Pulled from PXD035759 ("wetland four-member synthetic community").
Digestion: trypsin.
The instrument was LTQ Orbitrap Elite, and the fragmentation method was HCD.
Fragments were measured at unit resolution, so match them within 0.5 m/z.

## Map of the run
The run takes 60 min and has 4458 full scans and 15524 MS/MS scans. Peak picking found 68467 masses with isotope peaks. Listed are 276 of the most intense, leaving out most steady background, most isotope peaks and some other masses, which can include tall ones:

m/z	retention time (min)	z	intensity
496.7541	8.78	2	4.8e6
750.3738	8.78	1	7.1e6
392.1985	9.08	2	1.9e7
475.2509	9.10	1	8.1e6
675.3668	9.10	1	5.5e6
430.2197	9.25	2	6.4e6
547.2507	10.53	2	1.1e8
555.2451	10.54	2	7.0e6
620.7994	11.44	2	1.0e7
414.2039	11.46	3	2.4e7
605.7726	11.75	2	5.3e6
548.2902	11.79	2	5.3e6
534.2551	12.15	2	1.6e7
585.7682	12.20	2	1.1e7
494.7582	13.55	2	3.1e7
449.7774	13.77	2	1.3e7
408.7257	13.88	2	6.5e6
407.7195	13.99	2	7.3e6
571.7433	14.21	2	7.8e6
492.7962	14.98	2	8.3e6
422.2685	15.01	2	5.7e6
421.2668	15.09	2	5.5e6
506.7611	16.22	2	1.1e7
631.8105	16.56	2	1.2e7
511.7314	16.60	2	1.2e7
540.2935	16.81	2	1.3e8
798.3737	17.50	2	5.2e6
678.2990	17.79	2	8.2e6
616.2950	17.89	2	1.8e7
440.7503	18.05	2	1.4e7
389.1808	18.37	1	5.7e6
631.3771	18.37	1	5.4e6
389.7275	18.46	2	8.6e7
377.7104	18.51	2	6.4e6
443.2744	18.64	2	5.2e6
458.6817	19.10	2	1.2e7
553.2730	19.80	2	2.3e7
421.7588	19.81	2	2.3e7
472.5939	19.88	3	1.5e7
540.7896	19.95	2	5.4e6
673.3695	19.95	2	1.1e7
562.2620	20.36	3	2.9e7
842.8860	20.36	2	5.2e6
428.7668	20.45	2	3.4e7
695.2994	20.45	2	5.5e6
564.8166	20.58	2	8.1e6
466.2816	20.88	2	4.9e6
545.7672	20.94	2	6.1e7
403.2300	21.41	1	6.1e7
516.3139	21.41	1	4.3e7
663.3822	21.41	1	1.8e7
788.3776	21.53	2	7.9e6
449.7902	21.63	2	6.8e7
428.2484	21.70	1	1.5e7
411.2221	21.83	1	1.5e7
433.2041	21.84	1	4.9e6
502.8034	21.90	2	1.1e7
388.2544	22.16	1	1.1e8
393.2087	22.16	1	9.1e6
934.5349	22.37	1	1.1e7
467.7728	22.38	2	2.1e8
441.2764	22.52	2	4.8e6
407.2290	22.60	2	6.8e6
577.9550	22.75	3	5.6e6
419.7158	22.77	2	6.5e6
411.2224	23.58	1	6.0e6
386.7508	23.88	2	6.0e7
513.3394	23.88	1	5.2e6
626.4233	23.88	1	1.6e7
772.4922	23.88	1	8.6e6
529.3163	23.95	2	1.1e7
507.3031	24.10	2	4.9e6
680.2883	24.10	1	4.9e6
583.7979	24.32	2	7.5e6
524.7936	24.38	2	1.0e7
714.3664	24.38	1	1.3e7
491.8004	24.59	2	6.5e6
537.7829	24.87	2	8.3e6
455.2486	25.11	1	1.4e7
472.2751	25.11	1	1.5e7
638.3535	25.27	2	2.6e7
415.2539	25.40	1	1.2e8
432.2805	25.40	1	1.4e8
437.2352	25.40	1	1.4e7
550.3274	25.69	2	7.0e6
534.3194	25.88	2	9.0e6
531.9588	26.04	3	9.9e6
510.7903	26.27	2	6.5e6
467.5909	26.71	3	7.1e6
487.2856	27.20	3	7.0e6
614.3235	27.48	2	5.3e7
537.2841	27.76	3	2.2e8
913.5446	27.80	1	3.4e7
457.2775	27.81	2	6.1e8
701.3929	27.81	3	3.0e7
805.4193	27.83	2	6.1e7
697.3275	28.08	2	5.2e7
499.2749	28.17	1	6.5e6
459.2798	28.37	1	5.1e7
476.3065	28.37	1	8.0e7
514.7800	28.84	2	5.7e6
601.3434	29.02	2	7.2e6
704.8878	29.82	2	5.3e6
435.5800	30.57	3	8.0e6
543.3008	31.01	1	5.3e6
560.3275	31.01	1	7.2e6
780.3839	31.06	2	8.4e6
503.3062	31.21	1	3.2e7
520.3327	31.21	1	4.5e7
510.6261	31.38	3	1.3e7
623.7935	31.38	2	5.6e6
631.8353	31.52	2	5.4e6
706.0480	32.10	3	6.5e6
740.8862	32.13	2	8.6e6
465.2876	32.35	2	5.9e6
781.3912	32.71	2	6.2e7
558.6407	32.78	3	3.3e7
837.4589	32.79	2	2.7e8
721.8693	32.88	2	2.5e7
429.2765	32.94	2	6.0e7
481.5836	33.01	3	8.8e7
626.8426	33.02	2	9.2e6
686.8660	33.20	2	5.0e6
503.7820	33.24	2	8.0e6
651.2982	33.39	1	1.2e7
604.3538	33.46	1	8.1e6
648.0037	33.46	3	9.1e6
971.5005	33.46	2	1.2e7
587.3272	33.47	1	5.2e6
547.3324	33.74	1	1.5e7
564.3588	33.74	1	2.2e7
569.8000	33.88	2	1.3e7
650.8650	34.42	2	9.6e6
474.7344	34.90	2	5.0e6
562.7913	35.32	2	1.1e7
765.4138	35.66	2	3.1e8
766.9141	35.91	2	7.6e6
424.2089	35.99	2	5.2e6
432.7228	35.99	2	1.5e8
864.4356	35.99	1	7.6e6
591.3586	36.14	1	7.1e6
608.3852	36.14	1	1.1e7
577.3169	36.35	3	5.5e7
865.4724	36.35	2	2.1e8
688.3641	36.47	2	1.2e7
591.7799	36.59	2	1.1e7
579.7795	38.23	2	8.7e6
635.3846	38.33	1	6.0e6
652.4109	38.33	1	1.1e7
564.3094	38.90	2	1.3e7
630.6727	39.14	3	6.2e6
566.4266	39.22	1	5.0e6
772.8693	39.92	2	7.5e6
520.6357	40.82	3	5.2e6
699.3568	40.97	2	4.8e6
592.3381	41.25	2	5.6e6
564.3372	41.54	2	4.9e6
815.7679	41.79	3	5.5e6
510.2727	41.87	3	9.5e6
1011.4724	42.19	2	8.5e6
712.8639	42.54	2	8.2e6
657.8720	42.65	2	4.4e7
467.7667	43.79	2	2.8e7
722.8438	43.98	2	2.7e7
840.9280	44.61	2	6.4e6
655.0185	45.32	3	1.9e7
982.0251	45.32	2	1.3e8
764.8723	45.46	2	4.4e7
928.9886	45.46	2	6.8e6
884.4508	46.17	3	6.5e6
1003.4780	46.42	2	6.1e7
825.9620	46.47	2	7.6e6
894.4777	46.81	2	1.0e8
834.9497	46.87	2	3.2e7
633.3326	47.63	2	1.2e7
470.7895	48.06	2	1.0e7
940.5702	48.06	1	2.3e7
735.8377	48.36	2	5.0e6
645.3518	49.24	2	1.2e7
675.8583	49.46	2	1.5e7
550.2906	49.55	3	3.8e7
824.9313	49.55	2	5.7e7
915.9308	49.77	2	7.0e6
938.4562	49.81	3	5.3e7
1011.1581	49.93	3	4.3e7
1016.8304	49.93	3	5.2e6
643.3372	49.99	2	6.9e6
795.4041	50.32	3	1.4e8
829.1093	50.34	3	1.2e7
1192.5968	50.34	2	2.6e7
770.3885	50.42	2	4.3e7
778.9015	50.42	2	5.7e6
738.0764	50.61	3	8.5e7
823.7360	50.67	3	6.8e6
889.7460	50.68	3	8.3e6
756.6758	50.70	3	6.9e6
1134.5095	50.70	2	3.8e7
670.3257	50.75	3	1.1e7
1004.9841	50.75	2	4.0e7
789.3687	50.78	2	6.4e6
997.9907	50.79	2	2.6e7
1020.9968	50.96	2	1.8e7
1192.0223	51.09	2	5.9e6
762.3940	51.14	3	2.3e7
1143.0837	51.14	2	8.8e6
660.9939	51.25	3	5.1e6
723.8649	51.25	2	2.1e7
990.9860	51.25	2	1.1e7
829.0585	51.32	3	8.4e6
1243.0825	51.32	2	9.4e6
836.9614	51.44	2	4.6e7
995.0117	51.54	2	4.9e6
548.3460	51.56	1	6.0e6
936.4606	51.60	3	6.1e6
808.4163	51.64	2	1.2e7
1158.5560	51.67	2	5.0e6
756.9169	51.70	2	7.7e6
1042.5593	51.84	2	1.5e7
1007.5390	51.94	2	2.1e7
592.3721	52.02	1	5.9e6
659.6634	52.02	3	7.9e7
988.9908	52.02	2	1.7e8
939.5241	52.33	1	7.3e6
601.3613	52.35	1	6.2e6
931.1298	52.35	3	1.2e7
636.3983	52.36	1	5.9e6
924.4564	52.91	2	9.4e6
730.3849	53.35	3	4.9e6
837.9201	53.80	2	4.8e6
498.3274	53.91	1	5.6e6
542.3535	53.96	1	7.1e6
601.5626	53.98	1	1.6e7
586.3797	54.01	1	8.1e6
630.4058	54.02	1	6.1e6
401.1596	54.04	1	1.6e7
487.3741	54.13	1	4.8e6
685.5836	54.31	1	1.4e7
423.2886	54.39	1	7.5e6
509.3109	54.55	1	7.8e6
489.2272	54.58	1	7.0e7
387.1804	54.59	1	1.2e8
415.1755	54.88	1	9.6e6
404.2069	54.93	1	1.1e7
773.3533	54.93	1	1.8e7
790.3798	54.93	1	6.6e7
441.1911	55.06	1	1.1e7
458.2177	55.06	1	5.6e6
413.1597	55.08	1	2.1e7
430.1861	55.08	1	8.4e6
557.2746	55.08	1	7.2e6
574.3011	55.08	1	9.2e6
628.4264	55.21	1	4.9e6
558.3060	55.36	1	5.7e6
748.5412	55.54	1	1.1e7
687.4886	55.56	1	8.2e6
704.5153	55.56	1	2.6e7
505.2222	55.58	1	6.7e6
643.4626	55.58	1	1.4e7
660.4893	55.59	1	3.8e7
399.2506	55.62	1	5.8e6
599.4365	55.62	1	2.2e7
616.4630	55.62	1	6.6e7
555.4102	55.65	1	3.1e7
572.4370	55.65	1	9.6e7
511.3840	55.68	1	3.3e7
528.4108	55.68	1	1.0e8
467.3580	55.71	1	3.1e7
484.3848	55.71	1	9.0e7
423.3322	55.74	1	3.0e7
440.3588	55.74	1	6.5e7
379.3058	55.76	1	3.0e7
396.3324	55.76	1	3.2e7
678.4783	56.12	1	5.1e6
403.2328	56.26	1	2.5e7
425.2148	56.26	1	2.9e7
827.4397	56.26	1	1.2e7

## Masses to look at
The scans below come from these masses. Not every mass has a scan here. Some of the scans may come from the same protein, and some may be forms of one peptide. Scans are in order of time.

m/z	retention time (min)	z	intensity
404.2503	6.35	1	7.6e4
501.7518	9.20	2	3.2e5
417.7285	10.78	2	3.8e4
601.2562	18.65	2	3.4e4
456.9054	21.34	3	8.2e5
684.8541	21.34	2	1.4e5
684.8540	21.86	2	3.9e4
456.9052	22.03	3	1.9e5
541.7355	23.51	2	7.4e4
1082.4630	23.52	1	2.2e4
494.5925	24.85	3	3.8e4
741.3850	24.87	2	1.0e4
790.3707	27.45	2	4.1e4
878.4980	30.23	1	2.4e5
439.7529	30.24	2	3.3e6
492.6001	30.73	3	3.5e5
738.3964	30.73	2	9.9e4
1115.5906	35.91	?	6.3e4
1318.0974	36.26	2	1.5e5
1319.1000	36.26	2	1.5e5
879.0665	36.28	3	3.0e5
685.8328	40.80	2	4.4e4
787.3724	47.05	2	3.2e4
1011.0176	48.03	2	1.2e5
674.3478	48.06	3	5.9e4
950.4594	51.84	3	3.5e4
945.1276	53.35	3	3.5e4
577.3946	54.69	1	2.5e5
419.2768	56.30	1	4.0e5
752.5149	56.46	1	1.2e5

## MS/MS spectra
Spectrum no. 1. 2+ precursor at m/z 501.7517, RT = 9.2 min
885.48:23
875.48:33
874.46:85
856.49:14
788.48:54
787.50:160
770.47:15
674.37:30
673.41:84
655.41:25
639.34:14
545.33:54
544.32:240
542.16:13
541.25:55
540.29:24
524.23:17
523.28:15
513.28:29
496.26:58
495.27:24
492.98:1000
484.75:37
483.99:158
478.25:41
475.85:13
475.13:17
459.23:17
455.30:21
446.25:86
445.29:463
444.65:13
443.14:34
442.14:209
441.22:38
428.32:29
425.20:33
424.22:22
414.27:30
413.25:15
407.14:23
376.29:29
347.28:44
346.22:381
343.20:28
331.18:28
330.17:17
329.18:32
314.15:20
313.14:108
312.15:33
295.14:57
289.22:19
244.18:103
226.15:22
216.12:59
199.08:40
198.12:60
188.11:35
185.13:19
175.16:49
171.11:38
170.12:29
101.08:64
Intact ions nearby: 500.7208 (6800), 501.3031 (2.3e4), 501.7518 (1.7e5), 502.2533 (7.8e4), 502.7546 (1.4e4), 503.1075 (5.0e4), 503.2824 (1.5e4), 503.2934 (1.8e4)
Peptide: QSNEVVGNR
ID confidence: very high, 99%
From: Protein RecA (recA, B8I7D2)
Labelled peaks: 101.08 is a1 | 175.16 is y1 | 188.11 is a2 | 198.12 is b2-H2O | 216.12 is b2 | 289.22 is y2 | 312.15 is b3-H2O | 313.14 is b3-NH3 | 329.18 is y3-NH3 | 346.22 is y3 | 428.32 is y4-NH3 | 441.22 is b4-H2O | 442.14 is b4-NH3 | 443.14 is b4-NH3 isotope | 445.29 is y4 | 446.25 is y4 isotope | 459.23 is b4 | 492.98 is precursor-H2O++ | 540.29 is b5-H2O | 541.25 is b5-NH3 | 542.16 is b5-NH3 isotope | 544.32 is y5 | 545.33 is y5 isotope | 639.34 is b6-H2O | 655.41 is y6-H2O | 673.41 is y6 | 674.37 is y6 isotope | 787.50 is y7 | 788.48 is y7 isotope | 856.49 is y8-H2O | 874.46 is y8 | 875.48 is y8 isotope

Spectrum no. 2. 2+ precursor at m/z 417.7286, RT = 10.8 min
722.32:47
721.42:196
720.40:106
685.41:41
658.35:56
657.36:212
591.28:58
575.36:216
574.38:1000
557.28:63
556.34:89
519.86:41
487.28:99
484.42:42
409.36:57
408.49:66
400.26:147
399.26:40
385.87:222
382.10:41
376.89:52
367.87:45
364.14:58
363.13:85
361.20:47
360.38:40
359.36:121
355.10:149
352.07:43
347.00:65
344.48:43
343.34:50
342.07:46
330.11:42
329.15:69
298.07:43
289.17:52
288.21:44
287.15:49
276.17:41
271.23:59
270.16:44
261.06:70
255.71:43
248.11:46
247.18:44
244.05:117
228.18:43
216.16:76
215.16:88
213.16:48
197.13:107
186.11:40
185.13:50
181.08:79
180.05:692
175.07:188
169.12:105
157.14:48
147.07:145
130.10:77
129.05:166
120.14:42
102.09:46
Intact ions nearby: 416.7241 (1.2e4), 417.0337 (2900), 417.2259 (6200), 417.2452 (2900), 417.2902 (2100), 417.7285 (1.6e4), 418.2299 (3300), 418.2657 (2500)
Peptide: LM(+15.99)SQALR
ID confidence: very high, 98%
From: Protein RecA (recA, B8I7D2)
Labelled peaks: 157.14 is y1-H2O | 175.07 is y1 | 244.05 is y4++ or b2-NH3 | 261.06 is b2 | 270.16 is y2-H2O | 271.23 is y2-NH3 | 359.36 is y3 | 360.38 is y3 isotope | 487.28 is y4 | 556.34 is y5-H2O | 574.38 is y5 | 575.36 is y5 isotope | 721.42 is y6 | 722.32 is y6 isotope

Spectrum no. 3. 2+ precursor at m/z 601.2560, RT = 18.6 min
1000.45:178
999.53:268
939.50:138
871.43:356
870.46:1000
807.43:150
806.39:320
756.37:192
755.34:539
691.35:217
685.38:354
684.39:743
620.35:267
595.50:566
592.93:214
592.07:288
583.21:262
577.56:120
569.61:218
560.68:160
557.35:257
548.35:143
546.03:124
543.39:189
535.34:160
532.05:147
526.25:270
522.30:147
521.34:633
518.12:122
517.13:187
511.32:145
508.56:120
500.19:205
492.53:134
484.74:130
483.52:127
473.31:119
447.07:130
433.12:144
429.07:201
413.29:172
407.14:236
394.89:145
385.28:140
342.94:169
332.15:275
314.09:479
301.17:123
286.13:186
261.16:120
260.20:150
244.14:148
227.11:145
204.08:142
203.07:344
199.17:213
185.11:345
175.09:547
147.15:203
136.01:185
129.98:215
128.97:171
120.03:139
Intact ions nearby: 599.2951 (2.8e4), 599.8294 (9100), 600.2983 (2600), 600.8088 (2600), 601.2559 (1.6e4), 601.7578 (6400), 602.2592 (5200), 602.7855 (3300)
Peptide: DSEDAYNM(+15.99)LK
ID confidence: very high, 99%
From: dTTP/UTP pyrophosphatase (Ccel_2565, B8I6Q1)
Labelled peaks: 136.01 is imm. Y | 147.15 is y1 | 175.09 is a2 | 185.11 is b2-H2O | 203.07 is b2 | 260.20 is y2 | 314.09 is b3-H2O | 332.15 is b3 | 342.94 is y5++ | 407.14 is y3 | 429.07 is b4-H2O | 447.07 is b4 | 500.19 is b5-H2O | 521.34 is y4 | 522.30 is y4 isotope | 684.39 is y5 | 685.38 is y5 isotope | 755.34 is y6 | 756.37 is y6 isotope | 870.46 is y7 | 871.43 is y7 isotope | 999.53 is y8 | 1000.45 is y8 isotope

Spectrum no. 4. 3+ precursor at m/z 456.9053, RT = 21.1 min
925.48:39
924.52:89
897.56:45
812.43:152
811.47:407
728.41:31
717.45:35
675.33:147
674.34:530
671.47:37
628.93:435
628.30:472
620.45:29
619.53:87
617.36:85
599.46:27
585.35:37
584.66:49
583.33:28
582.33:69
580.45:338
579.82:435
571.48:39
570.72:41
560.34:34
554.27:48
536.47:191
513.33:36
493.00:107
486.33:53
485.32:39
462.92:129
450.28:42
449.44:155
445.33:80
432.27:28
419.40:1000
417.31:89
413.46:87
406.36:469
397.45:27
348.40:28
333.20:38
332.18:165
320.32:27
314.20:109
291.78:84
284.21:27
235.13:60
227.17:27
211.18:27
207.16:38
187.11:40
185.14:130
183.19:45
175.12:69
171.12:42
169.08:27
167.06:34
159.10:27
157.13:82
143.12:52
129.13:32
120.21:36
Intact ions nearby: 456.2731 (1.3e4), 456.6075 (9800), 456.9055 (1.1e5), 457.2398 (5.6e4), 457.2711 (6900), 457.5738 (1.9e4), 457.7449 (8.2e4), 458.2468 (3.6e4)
Peptide: IPSFIHGGQQER
ID confidence: very high, 99%
From: Cysteine desulfurase IscS (iscS, B8I3D7)
Labelled peaks: 120.21 is imm. F | 157.13 is y1-H2O | 175.12 is y1 | 183.19 is a2 | 211.18 is b2 | 348.40 is b6++ | 406.36 is y7++ | 417.31 is a4 | 419.40 is y11+++ | 432.27 is y3 | 445.33 is b4 | 462.92 is y8++ | 536.47 is y9++ | 560.34 is y4 | 579.82 is y10++ | 617.36 is y5 | 619.53 is y11-H2O++ | 628.30 is y11++ | 674.34 is y6 | 675.33 is y6 isotope | 811.47 is y7 | 812.43 is y7 isotope | 924.52 is y8 | 925.48 is y8 isotope

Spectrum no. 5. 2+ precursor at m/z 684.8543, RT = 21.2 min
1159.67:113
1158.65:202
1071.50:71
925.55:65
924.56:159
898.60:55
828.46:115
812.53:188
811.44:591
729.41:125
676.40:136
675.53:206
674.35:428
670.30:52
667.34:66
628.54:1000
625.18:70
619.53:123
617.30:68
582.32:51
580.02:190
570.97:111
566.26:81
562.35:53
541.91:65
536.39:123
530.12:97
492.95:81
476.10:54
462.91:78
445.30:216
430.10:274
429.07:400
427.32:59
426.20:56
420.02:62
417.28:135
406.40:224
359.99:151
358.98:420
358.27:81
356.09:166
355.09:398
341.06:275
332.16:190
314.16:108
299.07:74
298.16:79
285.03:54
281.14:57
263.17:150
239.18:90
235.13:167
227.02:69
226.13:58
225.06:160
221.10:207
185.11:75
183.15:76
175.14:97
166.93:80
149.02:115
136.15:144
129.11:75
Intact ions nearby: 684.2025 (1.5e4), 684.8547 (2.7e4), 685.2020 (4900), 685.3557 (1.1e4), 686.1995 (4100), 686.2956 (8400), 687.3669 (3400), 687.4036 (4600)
Same neutral mass as scan 4, at another charge and at about the same time. Shared peaks include that scan's y6, y7, y7++, y8, y8++, y9++, y10++ and y11++.
Peptide: IPSFIHGGQQER
ID confidence: very high, 99%
From: Cysteine desulfurase IscS (iscS, B8I3D7)
Labelled peaks: 175.14 is y1 | 183.15 is a2 | 298.16 is b3 | 406.40 is y7++ | 417.28 is a4 | 427.32 is b4-H2O | 445.30 is b4 | 462.91 is y8++ | 536.39 is y9++ | 570.97 is y10-H2O++ | 580.02 is y10++ | 617.30 is y5 | 619.53 is y11-H2O++ | 628.54 is y11++ | 667.34 is a6 | 674.35 is y6 | 675.53 is y6 isotope | 811.44 is y7 | 812.53 is y7 isotope | 924.56 is y8 | 925.55 is y8 isotope | 1071.50 is y9 | 1158.65 is y10 | 1159.67 is y10 isotope

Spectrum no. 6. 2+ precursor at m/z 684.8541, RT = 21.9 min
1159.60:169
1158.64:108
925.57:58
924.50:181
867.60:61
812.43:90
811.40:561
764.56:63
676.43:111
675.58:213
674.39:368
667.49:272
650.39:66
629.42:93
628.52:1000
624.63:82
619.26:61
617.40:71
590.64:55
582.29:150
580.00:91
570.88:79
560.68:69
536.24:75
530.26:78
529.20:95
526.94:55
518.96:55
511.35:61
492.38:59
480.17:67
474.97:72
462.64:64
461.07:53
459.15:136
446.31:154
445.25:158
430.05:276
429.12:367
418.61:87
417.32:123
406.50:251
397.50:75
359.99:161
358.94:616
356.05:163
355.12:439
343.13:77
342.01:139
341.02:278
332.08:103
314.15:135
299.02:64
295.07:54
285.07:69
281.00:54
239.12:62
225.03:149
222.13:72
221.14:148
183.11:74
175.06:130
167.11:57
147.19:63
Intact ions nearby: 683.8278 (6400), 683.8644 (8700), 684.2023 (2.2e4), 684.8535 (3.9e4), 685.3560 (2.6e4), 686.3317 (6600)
The same precursor as scan 5. The peaks in common include scan 5's y6, y7, y7++, y8, y9++, y10, y10++ and y11++.
Peptide: IPSFIHGGQQER
ID confidence: very high, 99%
From: Cysteine desulfurase IscS (iscS, B8I3D7)
Labelled peaks: 175.06 is y1 | 183.11 is a2 | 406.50 is y7++ | 417.32 is a4 | 445.25 is b4 | 536.24 is y9++ | 580.00 is y10++ | 617.40 is y5 | 628.52 is y11++ | 674.39 is y6 | 675.58 is y6 isotope | 811.40 is y7 | 812.43 is y7 isotope | 924.50 is y8 | 925.57 is y8 isotope | 1158.64 is y10

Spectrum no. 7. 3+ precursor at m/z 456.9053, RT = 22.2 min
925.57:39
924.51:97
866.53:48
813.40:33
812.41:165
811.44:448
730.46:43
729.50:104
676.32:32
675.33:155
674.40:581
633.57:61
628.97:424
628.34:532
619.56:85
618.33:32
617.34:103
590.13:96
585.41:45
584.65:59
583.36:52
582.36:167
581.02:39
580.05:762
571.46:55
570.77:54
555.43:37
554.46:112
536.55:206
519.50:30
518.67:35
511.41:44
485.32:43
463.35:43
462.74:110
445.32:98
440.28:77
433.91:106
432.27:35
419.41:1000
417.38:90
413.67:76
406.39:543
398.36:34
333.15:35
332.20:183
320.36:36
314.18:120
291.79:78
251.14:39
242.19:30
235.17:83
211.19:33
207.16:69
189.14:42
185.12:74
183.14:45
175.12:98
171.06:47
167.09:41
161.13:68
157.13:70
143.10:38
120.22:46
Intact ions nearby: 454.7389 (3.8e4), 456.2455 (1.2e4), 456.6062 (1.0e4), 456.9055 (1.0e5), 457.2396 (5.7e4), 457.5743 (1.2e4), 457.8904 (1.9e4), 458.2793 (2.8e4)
Same precursor as scan 4. Shared peaks include that scan's y7, y7++, y8, y8++, y9++, y10++, y11++ and y11+++.
Peptide: IPSFIHGGQQER
ID confidence: very high, 99%
From: Cysteine desulfurase IscS (iscS, B8I3D7)
Labelled peaks: 120.22 is imm. F | 157.13 is y1-H2O | 175.12 is y1 | 183.14 is a2 | 211.19 is b2 | 406.39 is y7++ | 417.38 is a4 | 419.41 is y11+++ | 432.27 is y3 | 445.32 is b4 | 462.74 is y8++ | 536.55 is y9++ | 580.05 is y10++ | 617.34 is y5 | 618.33 is y5 isotope | 619.56 is y11-H2O++ | 628.34 is y11++ | 674.40 is y6 | 675.33 is y6 isotope | 811.44 is y7 | 812.41 is y7 isotope | 924.51 is y8 | 925.57 is y8 isotope

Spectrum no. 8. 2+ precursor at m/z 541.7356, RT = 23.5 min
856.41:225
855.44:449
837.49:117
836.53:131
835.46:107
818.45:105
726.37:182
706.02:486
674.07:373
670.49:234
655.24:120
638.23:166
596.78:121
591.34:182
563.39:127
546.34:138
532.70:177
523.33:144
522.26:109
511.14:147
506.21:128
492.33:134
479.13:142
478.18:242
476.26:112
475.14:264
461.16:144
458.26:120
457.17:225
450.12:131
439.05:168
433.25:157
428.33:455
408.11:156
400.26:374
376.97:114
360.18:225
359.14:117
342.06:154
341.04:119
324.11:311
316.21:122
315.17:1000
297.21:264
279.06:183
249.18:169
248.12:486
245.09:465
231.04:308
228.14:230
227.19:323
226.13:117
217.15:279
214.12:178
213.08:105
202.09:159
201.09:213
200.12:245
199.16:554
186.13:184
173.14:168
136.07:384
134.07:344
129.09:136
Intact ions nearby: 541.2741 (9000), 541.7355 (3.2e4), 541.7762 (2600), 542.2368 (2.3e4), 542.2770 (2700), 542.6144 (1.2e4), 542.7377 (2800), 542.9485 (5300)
Peptide: ISNLYDEND
ID confidence: very high, 99%
From: Peptidase C39-like domain-containing protein (Ccel_2796, B8I7M2)
Labelled peaks: 134.07 is y1 | 136.07 is imm. Y | 173.14 is a2 | 231.04 is y2-NH3 | 248.12 is y2 | 297.21 is b3-H2O | 315.17 is b3 | 359.14 is y3-H2O | 428.33 is b4 | 475.14 is y4-NH3 | 476.26 is y4-NH3 isotope | 532.70 is precursor-H2O++ | 591.34 is b5 | 638.23 is y5-NH3 | 655.24 is y5 | 835.46 is b7

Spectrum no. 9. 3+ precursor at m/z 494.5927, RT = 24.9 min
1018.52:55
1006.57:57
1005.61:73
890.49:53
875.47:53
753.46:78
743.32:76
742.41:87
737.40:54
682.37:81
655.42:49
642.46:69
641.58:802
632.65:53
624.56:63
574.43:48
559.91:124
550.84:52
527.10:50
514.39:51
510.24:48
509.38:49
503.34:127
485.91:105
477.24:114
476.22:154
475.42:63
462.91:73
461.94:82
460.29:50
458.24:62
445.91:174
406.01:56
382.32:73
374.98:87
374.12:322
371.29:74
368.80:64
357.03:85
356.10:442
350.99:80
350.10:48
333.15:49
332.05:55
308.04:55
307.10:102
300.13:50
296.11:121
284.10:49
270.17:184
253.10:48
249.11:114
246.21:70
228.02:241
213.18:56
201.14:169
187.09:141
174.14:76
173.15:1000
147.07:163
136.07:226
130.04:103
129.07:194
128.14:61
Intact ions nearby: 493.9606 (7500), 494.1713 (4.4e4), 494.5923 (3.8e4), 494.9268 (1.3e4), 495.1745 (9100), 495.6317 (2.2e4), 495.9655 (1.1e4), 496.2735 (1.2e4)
Peptide: TVYLDHAATTYVK
ID confidence: very high, 99%
From: Cysteine desulfurase IscS (iscS, B8I3D7)
Labelled peaks: 129.07 is y1-H2O | 136.07 is imm. Y | 147.07 is y1 | 173.15 is a2 | 201.14 is b2 | 228.02 is y2-H2O | 246.21 is y2 | 356.10 is b6-H2O++ | 445.91 is y8++ | 503.34 is y9++ | 559.91 is y10++ | 641.58 is y11++ | 682.37 is y6 | 753.46 is y7 | 890.49 is y8 | 1005.61 is y9 | 1006.57 is y9 isotope

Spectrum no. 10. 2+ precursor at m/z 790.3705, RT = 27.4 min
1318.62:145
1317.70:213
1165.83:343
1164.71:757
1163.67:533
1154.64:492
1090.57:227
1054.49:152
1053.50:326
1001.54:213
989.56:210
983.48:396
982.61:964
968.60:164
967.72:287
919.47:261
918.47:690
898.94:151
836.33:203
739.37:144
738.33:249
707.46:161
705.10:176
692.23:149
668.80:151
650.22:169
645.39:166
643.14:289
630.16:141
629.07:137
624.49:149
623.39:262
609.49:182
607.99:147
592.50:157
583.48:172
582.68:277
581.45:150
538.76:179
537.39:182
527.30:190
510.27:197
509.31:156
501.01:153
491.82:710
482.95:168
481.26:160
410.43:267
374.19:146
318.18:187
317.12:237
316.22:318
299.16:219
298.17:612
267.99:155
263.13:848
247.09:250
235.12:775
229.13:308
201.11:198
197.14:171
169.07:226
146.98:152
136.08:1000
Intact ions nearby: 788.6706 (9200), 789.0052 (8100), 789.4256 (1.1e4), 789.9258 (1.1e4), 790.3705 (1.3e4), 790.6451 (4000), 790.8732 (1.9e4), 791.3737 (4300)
Peptide: VYYTAPM(+15.99)EYAVEK
ID confidence: very high, 99%
From: Peptidase C39-like domain-containing protein (Ccel_2796, B8I7M2)
Labelled peaks: 136.08 is imm. Y | 146.98 is y1 | 235.12 is a2 | 263.13 is b2 | 491.82 is y8++ | 509.31 is b4-H2O | 527.30 is b4 | 738.33 is y6 | 739.37 is y6 isotope | 982.61 is y8 | 983.48 is y8 isotope | 1053.50 is y9 | 1054.49 is y9 isotope | 1154.64 is y10 | 1317.70 is y11 | 1318.62 is y11 isotope

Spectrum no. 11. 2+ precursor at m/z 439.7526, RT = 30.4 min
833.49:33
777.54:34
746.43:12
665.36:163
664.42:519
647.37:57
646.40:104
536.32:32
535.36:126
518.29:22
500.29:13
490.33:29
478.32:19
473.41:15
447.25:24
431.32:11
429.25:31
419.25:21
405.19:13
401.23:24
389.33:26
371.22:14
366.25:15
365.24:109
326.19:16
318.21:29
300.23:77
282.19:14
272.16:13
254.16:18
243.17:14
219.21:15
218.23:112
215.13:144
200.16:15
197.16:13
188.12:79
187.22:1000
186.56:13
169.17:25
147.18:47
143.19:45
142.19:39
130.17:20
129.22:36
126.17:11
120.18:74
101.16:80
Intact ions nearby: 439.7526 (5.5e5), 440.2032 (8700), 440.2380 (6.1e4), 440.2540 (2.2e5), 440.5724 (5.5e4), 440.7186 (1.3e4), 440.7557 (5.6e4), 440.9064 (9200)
Peptide: TIEGLFAK
ID confidence: very high, 99%
From: Cysteine desulfurase IscS (iscS, B8I3D7)
Labelled peaks: 120.18 is imm. F | 129.22 is y1-H2O | 147.18 is y1 | 187.22 is a2 | 215.13 is b2 | 218.23 is y2 | 365.24 is y3 | 366.25 is y3 isotope | 389.33 is y7++ | 401.23 is b4 | 518.29 is y5-NH3 | 535.36 is y5 | 536.32 is y5 isotope | 646.40 is y6-H2O | 664.42 is y6 | 665.36 is y6 isotope | 777.54 is y7

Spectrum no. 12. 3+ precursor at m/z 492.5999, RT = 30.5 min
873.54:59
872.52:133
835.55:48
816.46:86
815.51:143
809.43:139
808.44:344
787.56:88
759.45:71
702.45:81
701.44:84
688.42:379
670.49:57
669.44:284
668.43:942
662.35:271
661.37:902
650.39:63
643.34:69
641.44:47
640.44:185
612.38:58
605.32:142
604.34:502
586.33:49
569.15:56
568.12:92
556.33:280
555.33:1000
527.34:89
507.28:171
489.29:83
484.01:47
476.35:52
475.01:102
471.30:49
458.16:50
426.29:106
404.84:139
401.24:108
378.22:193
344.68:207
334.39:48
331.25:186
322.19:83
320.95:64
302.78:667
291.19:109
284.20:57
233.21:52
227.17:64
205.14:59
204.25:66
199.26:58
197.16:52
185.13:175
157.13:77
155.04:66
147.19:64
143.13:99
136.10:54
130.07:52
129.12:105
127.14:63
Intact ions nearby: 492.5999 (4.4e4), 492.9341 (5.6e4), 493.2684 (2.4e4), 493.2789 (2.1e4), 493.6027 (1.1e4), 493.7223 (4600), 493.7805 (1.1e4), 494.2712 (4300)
Peptide: GRIVEIFGPESSGK
ID confidence: very high, 99%
From: Protein RecA (recA, B8I7D2)
Labelled peaks: 129.12 is y1-H2O | 147.19 is y1 | 197.16 is b2-NH3 | 204.25 is y2 | 291.19 is y3 | 302.78 is y6++ | 322.19 is y7-H2O++ | 331.25 is y7++ | 378.22 is y4 | 404.84 is y8++ | 426.29 is b4 | 489.29 is y5-H2O | 507.28 is y5 | 527.34 is a5 | 555.33 is b5 | 556.33 is b5 isotope | 586.33 is y6-H2O | 604.34 is y6 | 605.32 is y6 isotope | 640.44 is a6 | 643.34 is y7-H2O | 650.39 is b6-H2O | 661.37 is y7 | 662.35 is y7 isotope | 668.43 is b6 | 669.44 is b6 isotope | 808.44 is y8 | 809.43 is y8 isotope | 815.51 is b7 | 816.46 is b7 isotope | 872.52 is b8 | 873.54 is b8 isotope

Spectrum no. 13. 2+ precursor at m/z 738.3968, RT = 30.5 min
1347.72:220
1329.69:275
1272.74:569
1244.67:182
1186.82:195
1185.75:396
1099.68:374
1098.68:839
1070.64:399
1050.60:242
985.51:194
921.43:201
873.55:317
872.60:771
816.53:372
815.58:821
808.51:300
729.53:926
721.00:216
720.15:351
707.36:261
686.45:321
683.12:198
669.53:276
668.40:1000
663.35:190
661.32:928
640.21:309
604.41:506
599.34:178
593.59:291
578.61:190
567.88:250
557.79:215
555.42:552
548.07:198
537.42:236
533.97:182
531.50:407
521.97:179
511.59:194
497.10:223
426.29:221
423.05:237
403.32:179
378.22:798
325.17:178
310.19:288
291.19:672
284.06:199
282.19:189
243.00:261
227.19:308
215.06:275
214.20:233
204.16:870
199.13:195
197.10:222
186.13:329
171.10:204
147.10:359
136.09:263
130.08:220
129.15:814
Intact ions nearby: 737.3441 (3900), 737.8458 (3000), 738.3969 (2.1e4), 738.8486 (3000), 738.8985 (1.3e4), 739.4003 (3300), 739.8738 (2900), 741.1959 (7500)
The same neutral mass as scan 12, at another charge and at about the same time. The peaks in common include scan 12's b8, y1, y2, y3, y4, y6, y7 and y8.
Peptide: GRIVEIFGPESSGK
ID confidence: very high, 99%
From: Protein RecA (recA, B8I7D2)
Labelled peaks: 129.15 is y1-H2O | 147.10 is y1 | 186.13 is a2 or y2-H2O | 197.10 is b2-NH3 | 204.16 is y2 | 214.20 is b2 | 291.19 is y3 | 310.19 is b3-NH3 | 378.22 is y4 | 426.29 is b4 | 537.42 is b5-H2O | 555.42 is b5 | 593.59 is b11++ | 604.41 is y6 | 661.32 is y7 | 668.40 is b6 | 669.53 is b6 isotope | 729.53 is precursor-H2O++ | 808.51 is y8 | 815.58 is b7 | 816.53 is b7 isotope | 872.60 is b8 | 873.55 is b8 isotope | 921.43 is y9 | 1050.60 is y10 | 1098.68 is b10 | 1099.68 is b10 isotope | 1185.75 is b11 | 1186.82 is b11 isotope | 1244.67 is y12-H2O or a12 | 1272.74 is b12 | 1329.69 is b13

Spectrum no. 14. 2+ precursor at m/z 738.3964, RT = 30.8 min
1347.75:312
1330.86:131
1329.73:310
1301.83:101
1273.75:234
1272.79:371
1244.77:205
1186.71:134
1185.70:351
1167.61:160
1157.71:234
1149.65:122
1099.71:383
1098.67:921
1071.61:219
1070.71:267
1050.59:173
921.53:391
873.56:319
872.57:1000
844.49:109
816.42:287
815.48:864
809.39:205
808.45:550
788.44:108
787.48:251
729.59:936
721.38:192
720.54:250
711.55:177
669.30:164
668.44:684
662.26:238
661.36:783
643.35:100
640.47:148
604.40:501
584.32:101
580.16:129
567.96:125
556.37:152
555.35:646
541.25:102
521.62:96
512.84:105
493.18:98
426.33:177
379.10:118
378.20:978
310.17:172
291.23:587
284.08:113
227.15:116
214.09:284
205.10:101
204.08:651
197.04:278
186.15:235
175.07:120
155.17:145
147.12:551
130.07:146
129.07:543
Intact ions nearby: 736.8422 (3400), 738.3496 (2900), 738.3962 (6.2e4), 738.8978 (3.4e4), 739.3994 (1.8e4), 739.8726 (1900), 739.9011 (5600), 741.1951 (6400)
Same neutral mass as scan 12, at another charge and at about the same time. The peaks in common include scan 12's b8, y1, y2, y3, y4, y6, y7 and y8.
Peptide: GRIVEIFGPESSGK
ID confidence: very high, 99%
From: Protein RecA (recA, B8I7D2)
Labelled peaks: 129.07 is y1-H2O | 147.12 is y1 | 186.15 is a2 or y2-H2O | 204.08 is y2 | 214.09 is b2 | 291.23 is y3 | 310.17 is b3-NH3 | 378.20 is y4 | 379.10 is y4 isotope | 426.33 is b4 | 555.35 is b5 | 556.37 is b5 isotope | 604.40 is y6 | 640.47 is a6 | 643.35 is y7-H2O | 661.36 is y7 | 662.26 is y7 isotope | 668.44 is b6 | 669.30 is b6 isotope | 729.59 is precursor-H2O++ | 808.45 is y8 | 809.39 is y8 isotope | 815.48 is b7 | 816.42 is b7 isotope | 872.57 is b8 | 873.56 is b8 isotope | 921.53 is y9 | 1050.59 is y10 | 1098.67 is b10 | 1099.71 is b10 isotope | 1149.65 is y11 | 1157.71 is a11 | 1167.61 is b11-H2O | 1185.70 is b11 | 1186.71 is b11 isotope | 1244.77 is y12-H2O or a12 | 1272.79 is b12 | 1273.75 is b12 isotope | 1329.73 is b13 | 1330.86 is b13 isotope

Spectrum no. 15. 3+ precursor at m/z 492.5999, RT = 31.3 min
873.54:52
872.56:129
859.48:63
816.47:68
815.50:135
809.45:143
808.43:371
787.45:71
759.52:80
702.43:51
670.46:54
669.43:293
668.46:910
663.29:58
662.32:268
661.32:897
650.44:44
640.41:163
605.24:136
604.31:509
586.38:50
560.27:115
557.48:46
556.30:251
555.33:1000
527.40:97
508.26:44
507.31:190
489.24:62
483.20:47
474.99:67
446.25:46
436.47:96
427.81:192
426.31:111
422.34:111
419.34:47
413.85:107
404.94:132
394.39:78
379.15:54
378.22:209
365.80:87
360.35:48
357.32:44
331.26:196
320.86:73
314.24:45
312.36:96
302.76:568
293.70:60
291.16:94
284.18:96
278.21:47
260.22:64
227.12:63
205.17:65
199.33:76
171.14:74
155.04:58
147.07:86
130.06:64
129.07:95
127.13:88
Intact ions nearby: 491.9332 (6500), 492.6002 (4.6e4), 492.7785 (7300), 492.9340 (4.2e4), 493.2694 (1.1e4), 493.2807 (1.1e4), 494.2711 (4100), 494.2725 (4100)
The same precursor as scan 12. The peaks in common include that scan's y4, y5, y6, y6++, y7, y7++, y8 and y8++.
Peptide: GRIVEIFGPESSGK
ID confidence: very high, 99%
From: Protein RecA (recA, B8I7D2)
Labelled peaks: 129.07 is y1-H2O | 147.07 is y1 | 278.21 is b5++ | 291.16 is y3 | 302.76 is y6++ | 331.26 is y7++ | 378.22 is y4 | 379.15 is y4 isotope | 404.94 is y8++ | 426.31 is b4 | 427.81 is b8-H2O++ | 489.24 is y5-H2O | 507.31 is y5 | 508.26 is y5 isotope | 527.40 is a5 | 555.33 is b5 | 556.30 is b5 isotope | 586.38 is y6-H2O | 604.31 is y6 | 605.24 is y6 isotope | 640.41 is a6 | 650.44 is b6-H2O | 661.32 is y7 | 662.32 is y7 isotope | 668.46 is b6 | 669.43 is b6 isotope | 808.43 is y8 | 809.45 is y8 isotope | 815.50 is b7 | 816.47 is b7 isotope | 872.56 is b8 | 873.54 is b8 isotope

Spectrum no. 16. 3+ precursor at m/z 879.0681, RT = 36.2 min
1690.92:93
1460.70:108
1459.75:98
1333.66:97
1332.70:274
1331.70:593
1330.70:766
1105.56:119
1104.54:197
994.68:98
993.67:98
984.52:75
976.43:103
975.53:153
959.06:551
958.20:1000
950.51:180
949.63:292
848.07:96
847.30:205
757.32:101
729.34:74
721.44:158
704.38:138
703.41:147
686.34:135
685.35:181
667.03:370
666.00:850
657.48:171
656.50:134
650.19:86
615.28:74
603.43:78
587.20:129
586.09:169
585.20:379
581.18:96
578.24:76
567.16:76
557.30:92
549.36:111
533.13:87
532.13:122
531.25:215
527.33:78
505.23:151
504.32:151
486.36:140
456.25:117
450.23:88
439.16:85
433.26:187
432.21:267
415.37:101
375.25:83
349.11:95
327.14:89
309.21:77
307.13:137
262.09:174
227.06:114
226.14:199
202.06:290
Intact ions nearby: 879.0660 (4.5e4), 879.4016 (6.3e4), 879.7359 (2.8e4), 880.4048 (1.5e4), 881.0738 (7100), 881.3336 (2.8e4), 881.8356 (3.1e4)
Peptide: SNFTVTAPQTEEPEENEEVELDK
ID confidence: very high, 99%
From: Protein RecA (recA, B8I7D2)
Labelled peaks: 202.06 is b2 | 262.09 is y2 | 349.11 is b3 | 375.25 is y3 | 432.21 is b4-H2O | 450.23 is b4 | 486.36 is y4-H2O | 504.32 is y4 | 531.25 is b5-H2O | 549.36 is b5 | 603.43 is y5 | 666.00 is y11++ | 703.41 is b7-H2O | 721.44 is b7 | 958.20 is y16++ | 975.53 is y8 | 976.43 is y8 isotope | 984.52 is y17-H2O++ | 993.67 is y17++ | 1104.54 is y9 | 1105.56 is y9 isotope | 1330.70 is y11 | 1331.70 is y11 isotope | 1459.75 is y12 | 1460.70 is y12 isotope

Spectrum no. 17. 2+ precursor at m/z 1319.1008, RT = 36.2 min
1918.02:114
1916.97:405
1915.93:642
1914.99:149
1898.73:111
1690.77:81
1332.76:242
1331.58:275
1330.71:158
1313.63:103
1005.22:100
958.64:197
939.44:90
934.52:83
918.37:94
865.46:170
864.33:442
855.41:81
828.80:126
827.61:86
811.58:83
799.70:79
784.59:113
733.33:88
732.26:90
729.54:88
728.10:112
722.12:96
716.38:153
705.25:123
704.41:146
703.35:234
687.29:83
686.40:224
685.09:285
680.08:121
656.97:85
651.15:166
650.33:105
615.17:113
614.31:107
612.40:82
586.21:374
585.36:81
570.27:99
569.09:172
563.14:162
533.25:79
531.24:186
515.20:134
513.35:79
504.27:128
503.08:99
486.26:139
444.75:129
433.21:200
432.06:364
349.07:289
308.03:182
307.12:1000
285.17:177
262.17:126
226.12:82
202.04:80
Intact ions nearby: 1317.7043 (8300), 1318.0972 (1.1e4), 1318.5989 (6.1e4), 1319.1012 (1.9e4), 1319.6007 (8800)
Peptide: SNFTVTAPQTEEPEENEEVELDK with an M+2 precursor
ID confidence: moderate, 70%
Runners-up: SNFTVTAPQTEEPEEN(+0.98)EEVELDK with an M+1 precursor - very low, 20%
From: Protein RecA (recA, B8I7D2)
Labelled peaks for the leading candidate: 202.04 is b2 | 262.17 is y2 | 349.07 is b3 | 432.06 is b4-H2O | 486.26 is y4-H2O | 504.27 is y4 | 531.24 is b5-H2O | 585.36 is y5-H2O | 650.33 is b6 | 703.35 is b7-H2O | 732.26 is y6 | 1313.63 is y11-NH3 | 1330.71 is y11 | 1914.99 is y16

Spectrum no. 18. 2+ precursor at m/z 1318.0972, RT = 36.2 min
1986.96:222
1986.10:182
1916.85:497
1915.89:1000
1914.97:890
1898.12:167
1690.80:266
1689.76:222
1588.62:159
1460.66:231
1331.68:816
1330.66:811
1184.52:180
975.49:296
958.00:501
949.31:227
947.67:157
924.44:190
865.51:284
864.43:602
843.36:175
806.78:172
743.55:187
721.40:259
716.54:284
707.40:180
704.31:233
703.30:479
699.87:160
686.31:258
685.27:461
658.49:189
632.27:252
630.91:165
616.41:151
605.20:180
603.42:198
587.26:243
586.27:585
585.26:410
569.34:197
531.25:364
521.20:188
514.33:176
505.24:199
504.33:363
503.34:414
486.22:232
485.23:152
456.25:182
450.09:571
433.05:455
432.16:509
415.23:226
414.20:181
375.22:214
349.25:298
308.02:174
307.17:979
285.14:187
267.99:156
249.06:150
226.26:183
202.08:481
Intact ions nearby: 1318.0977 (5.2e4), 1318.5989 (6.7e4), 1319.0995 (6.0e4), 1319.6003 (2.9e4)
The same neutral mass as scan 16, in a different charge state and at about the same time. The peaks in common include that scan's b4, b7, y3, y4, y5, y8, y11 and y16++.
Peptide: SNFTVTAPQTEEPEENEEVELDK
ID confidence: very high, 99%
From: Protein RecA (recA, B8I7D2)
Labelled peaks: 202.08 is b2 | 349.25 is b3 | 375.22 is y3 | 432.16 is b4-H2O | 450.09 is b4 | 486.22 is y4-H2O | 504.33 is y4 | 531.25 is b5-H2O | 603.42 is y5 | 632.27 is b6-H2O | 703.30 is b7-H2O | 721.40 is b7 | 843.36 is y7-H2O | 958.00 is y16++ | 975.49 is y8 | 1330.66 is y11 | 1331.68 is y11 isotope | 1588.62 is y13 | 1689.76 is y14 | 1690.80 is y14 isotope | 1914.97 is y16 | 1915.89 is y16 isotope | 1986.10 is y17 | 1986.96 is y17 isotope

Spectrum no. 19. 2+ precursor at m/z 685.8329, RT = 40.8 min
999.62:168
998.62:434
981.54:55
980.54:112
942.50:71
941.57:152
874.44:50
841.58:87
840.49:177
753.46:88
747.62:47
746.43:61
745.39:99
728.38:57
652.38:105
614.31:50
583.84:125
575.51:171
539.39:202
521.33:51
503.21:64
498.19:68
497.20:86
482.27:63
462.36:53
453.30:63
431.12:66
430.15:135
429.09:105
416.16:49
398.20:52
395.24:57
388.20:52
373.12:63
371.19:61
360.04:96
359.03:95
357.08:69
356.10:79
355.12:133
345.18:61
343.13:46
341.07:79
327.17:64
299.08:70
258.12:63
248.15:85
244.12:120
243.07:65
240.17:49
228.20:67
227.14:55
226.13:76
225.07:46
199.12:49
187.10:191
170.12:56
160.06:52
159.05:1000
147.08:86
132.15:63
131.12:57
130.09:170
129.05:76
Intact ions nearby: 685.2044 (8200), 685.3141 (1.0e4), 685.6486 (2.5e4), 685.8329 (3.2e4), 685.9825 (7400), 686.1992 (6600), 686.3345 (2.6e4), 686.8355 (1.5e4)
Peptide: DAWGTSTLGSFTK
ID confidence: very high, 99%
From: Peptidase C39-like domain-containing protein (Ccel_2796, B8I7M2)
Labelled peaks: 129.05 is y1-H2O | 130.09 is y1-NH3 | 147.08 is y1 | 187.10 is b2 | 248.15 is y2 | 345.18 is a3 | 355.12 is b3-H2O | 373.12 is b3 | 395.24 is y3 | 430.15 is b4 | 482.27 is y4 | 503.21 is a5 | 521.33 is y5-H2O | 539.39 is y5 | 583.84 is y11-H2O++ | 652.38 is y6 | 753.46 is y7 | 840.49 is y8 | 841.58 is y8 isotope | 941.57 is y9 | 942.50 is y9 isotope | 980.54 is y10-H2O | 998.62 is y10 | 999.62 is y10 isotope

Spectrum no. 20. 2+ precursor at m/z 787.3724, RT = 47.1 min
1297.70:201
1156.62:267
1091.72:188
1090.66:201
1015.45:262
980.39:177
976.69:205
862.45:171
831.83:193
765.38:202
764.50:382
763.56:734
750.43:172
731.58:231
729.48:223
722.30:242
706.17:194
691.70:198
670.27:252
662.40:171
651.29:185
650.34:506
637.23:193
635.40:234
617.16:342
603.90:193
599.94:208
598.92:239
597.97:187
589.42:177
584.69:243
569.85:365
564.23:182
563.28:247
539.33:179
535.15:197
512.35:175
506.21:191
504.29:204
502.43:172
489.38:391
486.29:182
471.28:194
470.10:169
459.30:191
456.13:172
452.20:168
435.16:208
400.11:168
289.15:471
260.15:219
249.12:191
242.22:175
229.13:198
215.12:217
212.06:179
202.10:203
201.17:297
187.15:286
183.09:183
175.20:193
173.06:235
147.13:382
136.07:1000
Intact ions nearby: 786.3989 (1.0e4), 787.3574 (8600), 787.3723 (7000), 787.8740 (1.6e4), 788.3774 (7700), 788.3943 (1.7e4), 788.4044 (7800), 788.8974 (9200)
Peptide: no reliable match

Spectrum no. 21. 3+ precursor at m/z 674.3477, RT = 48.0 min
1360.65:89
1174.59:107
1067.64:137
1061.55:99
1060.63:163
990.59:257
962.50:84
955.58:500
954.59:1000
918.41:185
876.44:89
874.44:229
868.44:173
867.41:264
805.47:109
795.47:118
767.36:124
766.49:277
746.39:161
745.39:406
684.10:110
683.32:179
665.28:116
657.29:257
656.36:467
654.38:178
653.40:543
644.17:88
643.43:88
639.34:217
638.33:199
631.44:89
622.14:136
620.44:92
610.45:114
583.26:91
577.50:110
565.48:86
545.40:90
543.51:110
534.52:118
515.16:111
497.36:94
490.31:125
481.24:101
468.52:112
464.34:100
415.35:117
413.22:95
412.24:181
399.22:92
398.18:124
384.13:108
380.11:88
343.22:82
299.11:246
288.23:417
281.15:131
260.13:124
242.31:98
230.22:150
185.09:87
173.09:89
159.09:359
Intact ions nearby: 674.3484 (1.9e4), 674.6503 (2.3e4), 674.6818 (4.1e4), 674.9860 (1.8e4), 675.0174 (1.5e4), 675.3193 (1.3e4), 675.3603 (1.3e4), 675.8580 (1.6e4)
Peptide: TQGQAGIPSNISTLYSDIR
ID confidence: very high, 99%
From: Peptidase C39-like domain-containing protein (Ccel_2796, B8I7M2)
Labelled peaks: 230.22 is b2 | 288.23 is y2 | 415.35 is b4 | 490.31 is y4 | 534.52 is y9++ or b11++ | 638.33 is b7-H2O | 639.34 is b7-NH3 | 653.40 is y5 | 654.38 is y5 isotope | 656.36 is b7 | 657.29 is b7 isotope | 683.32 is y12++ | 766.49 is y6 | 767.36 is y6 isotope | 867.41 is b17++ or y7 | 954.59 is y8 | 955.58 is y8 isotope | 1067.64 is y9 or b11

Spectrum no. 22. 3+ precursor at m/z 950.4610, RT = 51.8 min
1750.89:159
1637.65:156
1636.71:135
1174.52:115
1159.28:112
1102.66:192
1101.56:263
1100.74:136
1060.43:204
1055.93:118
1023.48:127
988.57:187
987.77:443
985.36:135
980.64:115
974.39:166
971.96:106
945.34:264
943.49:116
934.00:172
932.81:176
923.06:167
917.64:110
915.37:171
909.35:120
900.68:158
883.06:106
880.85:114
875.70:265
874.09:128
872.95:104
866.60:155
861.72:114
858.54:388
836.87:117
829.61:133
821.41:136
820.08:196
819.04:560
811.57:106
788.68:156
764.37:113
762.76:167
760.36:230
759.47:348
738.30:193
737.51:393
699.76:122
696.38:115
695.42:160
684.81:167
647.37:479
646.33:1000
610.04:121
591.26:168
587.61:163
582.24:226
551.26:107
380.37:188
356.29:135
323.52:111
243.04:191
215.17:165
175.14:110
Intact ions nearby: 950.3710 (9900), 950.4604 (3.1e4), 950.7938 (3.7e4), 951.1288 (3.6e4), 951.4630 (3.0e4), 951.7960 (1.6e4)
Peptide: LTFGDENTHEDVDYILEVIPQM(+15.99)VR
ID confidence: high, 90%
From: Cysteine desulfurase IscS (iscS, B8I3D7)
Labelled peaks: 175.14 is y1 | 215.17 is b2 | 646.33 is y5 | 647.37 is y5 isotope | 737.51 is b13++ | 759.47 is y6 | 819.04 is b14++ | 858.54 is y7 | 866.60 is b15-H2O++ | 875.70 is b15++ | 923.06 is b16-H2O++ | 987.77 is y8 | 988.57 is y8 isotope | 1100.74 is y9 | 1636.71 is b14 | 1637.65 is b14 isotope

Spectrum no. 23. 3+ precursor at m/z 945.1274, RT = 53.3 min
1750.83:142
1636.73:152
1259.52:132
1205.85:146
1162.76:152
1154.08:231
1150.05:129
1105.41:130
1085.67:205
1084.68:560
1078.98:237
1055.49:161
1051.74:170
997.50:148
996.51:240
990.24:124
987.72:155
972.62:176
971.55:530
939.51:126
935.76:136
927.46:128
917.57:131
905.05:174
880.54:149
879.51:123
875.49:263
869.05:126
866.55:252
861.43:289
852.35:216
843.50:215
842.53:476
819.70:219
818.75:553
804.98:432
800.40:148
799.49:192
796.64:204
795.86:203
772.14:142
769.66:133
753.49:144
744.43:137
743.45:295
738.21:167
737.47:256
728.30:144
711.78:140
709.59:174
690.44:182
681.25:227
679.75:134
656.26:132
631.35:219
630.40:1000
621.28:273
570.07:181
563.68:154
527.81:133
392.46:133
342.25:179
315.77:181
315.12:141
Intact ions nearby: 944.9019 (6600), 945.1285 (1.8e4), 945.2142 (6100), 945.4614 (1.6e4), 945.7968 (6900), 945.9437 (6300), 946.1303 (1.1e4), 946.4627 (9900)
Relative to scan 22, the neutral mass is about 16.00 Da lighter. Recurring here: scan 22's b13++, b14, b14++ and b15++. Moved by the same mass: that scan's y5 to 630.40, y6 to 743.45, y7 to 842.53, y8 to 971.55, y9 to 1084.68.
Peptide: LTFGDENTHEDVDYILEVIPQMVR
ID confidence: high, 90%
From: Cysteine desulfurase IscS (iscS, B8I3D7)
Labelled peaks: 315.77 is y5++ | 630.40 is y5 | 631.35 is y5 isotope | 679.75 is b12++ | 728.30 is b13-H2O++ | 737.47 is b13++ | 743.45 is y6 | 744.43 is y6 isotope | 818.75 is b14++ | 842.53 is y7 | 843.50 is y7 isotope | 861.43 is b8-NH3 | 866.55 is b15-H2O++ | 875.49 is b15++ | 939.51 is precursor-H2O+++ | 971.55 is y8 | 972.62 is y8 isotope | 987.72 is b17-H2O++ | 996.51 is b17++ | 1084.68 is y9 | 1085.67 is y9 isotope | 1259.52 is b11 | 1636.73 is b14

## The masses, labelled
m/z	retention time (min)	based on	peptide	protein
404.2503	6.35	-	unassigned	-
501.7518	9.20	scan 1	QSNEVVGNR	recA
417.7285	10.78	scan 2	LM(+15.99)SQALR	recA
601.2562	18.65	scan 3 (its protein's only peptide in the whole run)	DSEDAYNM(+15.99)LK	Ccel_2565 (rests on one peptide)
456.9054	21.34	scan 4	IPSFIHGGQQER	iscS
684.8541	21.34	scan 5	IPSFIHGGQQER	iscS
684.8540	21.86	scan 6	IPSFIHGGQQER	iscS
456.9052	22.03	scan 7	IPSFIHGGQQER	iscS
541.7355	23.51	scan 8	ISNLYDEND	Peptidase C39-like domain-containing protein (B8I7M2)
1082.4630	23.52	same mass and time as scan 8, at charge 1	ISNLYDEND	Peptidase C39-like domain-containing protein (B8I7M2)
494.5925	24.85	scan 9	TVYLDHAATTYVK	iscS
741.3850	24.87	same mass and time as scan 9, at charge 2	TVYLDHAATTYVK	iscS
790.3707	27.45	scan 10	VYYTAPM(+15.99)EYAVEK	Peptidase C39-like domain-containing protein (B8I7M2)
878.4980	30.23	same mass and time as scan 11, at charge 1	TIEGLFAK	iscS
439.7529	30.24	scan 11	TIEGLFAK	iscS
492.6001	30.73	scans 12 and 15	GRIVEIFGPESSGK	recA
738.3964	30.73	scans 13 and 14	GRIVEIFGPESSGK	recA
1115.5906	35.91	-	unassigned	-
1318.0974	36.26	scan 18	SNFTVTAPQTEEPEENEEVELDK	recA
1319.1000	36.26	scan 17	SNFTVTAPQTEEPEENEEVELDK with an M+2 precursor (uncertain)	recA
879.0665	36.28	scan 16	SNFTVTAPQTEEPEENEEVELDK	recA
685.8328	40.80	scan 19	DAWGTSTLGSFTK	Peptidase C39-like domain-containing protein (B8I7M2)
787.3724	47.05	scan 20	unassigned	-
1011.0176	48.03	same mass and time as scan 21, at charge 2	TQGQAGIPSNISTLYSDIR	Peptidase C39-like domain-containing protein (B8I7M2)
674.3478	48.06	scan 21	TQGQAGIPSNISTLYSDIR	Peptidase C39-like domain-containing protein (B8I7M2)
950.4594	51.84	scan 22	LTFGDENTHEDVDYILEVIPQM(+15.99)VR	iscS
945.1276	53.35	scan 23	LTFGDENTHEDVDYILEVIPQMVR	iscS
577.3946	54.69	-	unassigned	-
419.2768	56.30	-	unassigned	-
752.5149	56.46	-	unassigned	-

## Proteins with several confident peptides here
- Scans 1, 2, 12, 13, 14, 15, 16, 17 and 18: 4 peptides of Protein RecA (recA, B8I7D2). These scans cover residues 57-70, 168-174, 231-239 and 323-345 of its 347 residues.
- Scans 4, 5, 6, 7, 9, 11, 22 and 23: 4 peptides of Cysteine desulfurase IscS (iscS, B8I3D7). These scans cover residues 5-17, 222-233, 273-280 and 354-377 of its 393 residues.
- Scans 8, 10, 19 and 21: 4 peptides of Peptidase C39-like domain-containing protein (Ccel_2796, B8I7M2). These scans cover residues 66-74, 128-140, 260-278 and 387-399 of its 403 residues.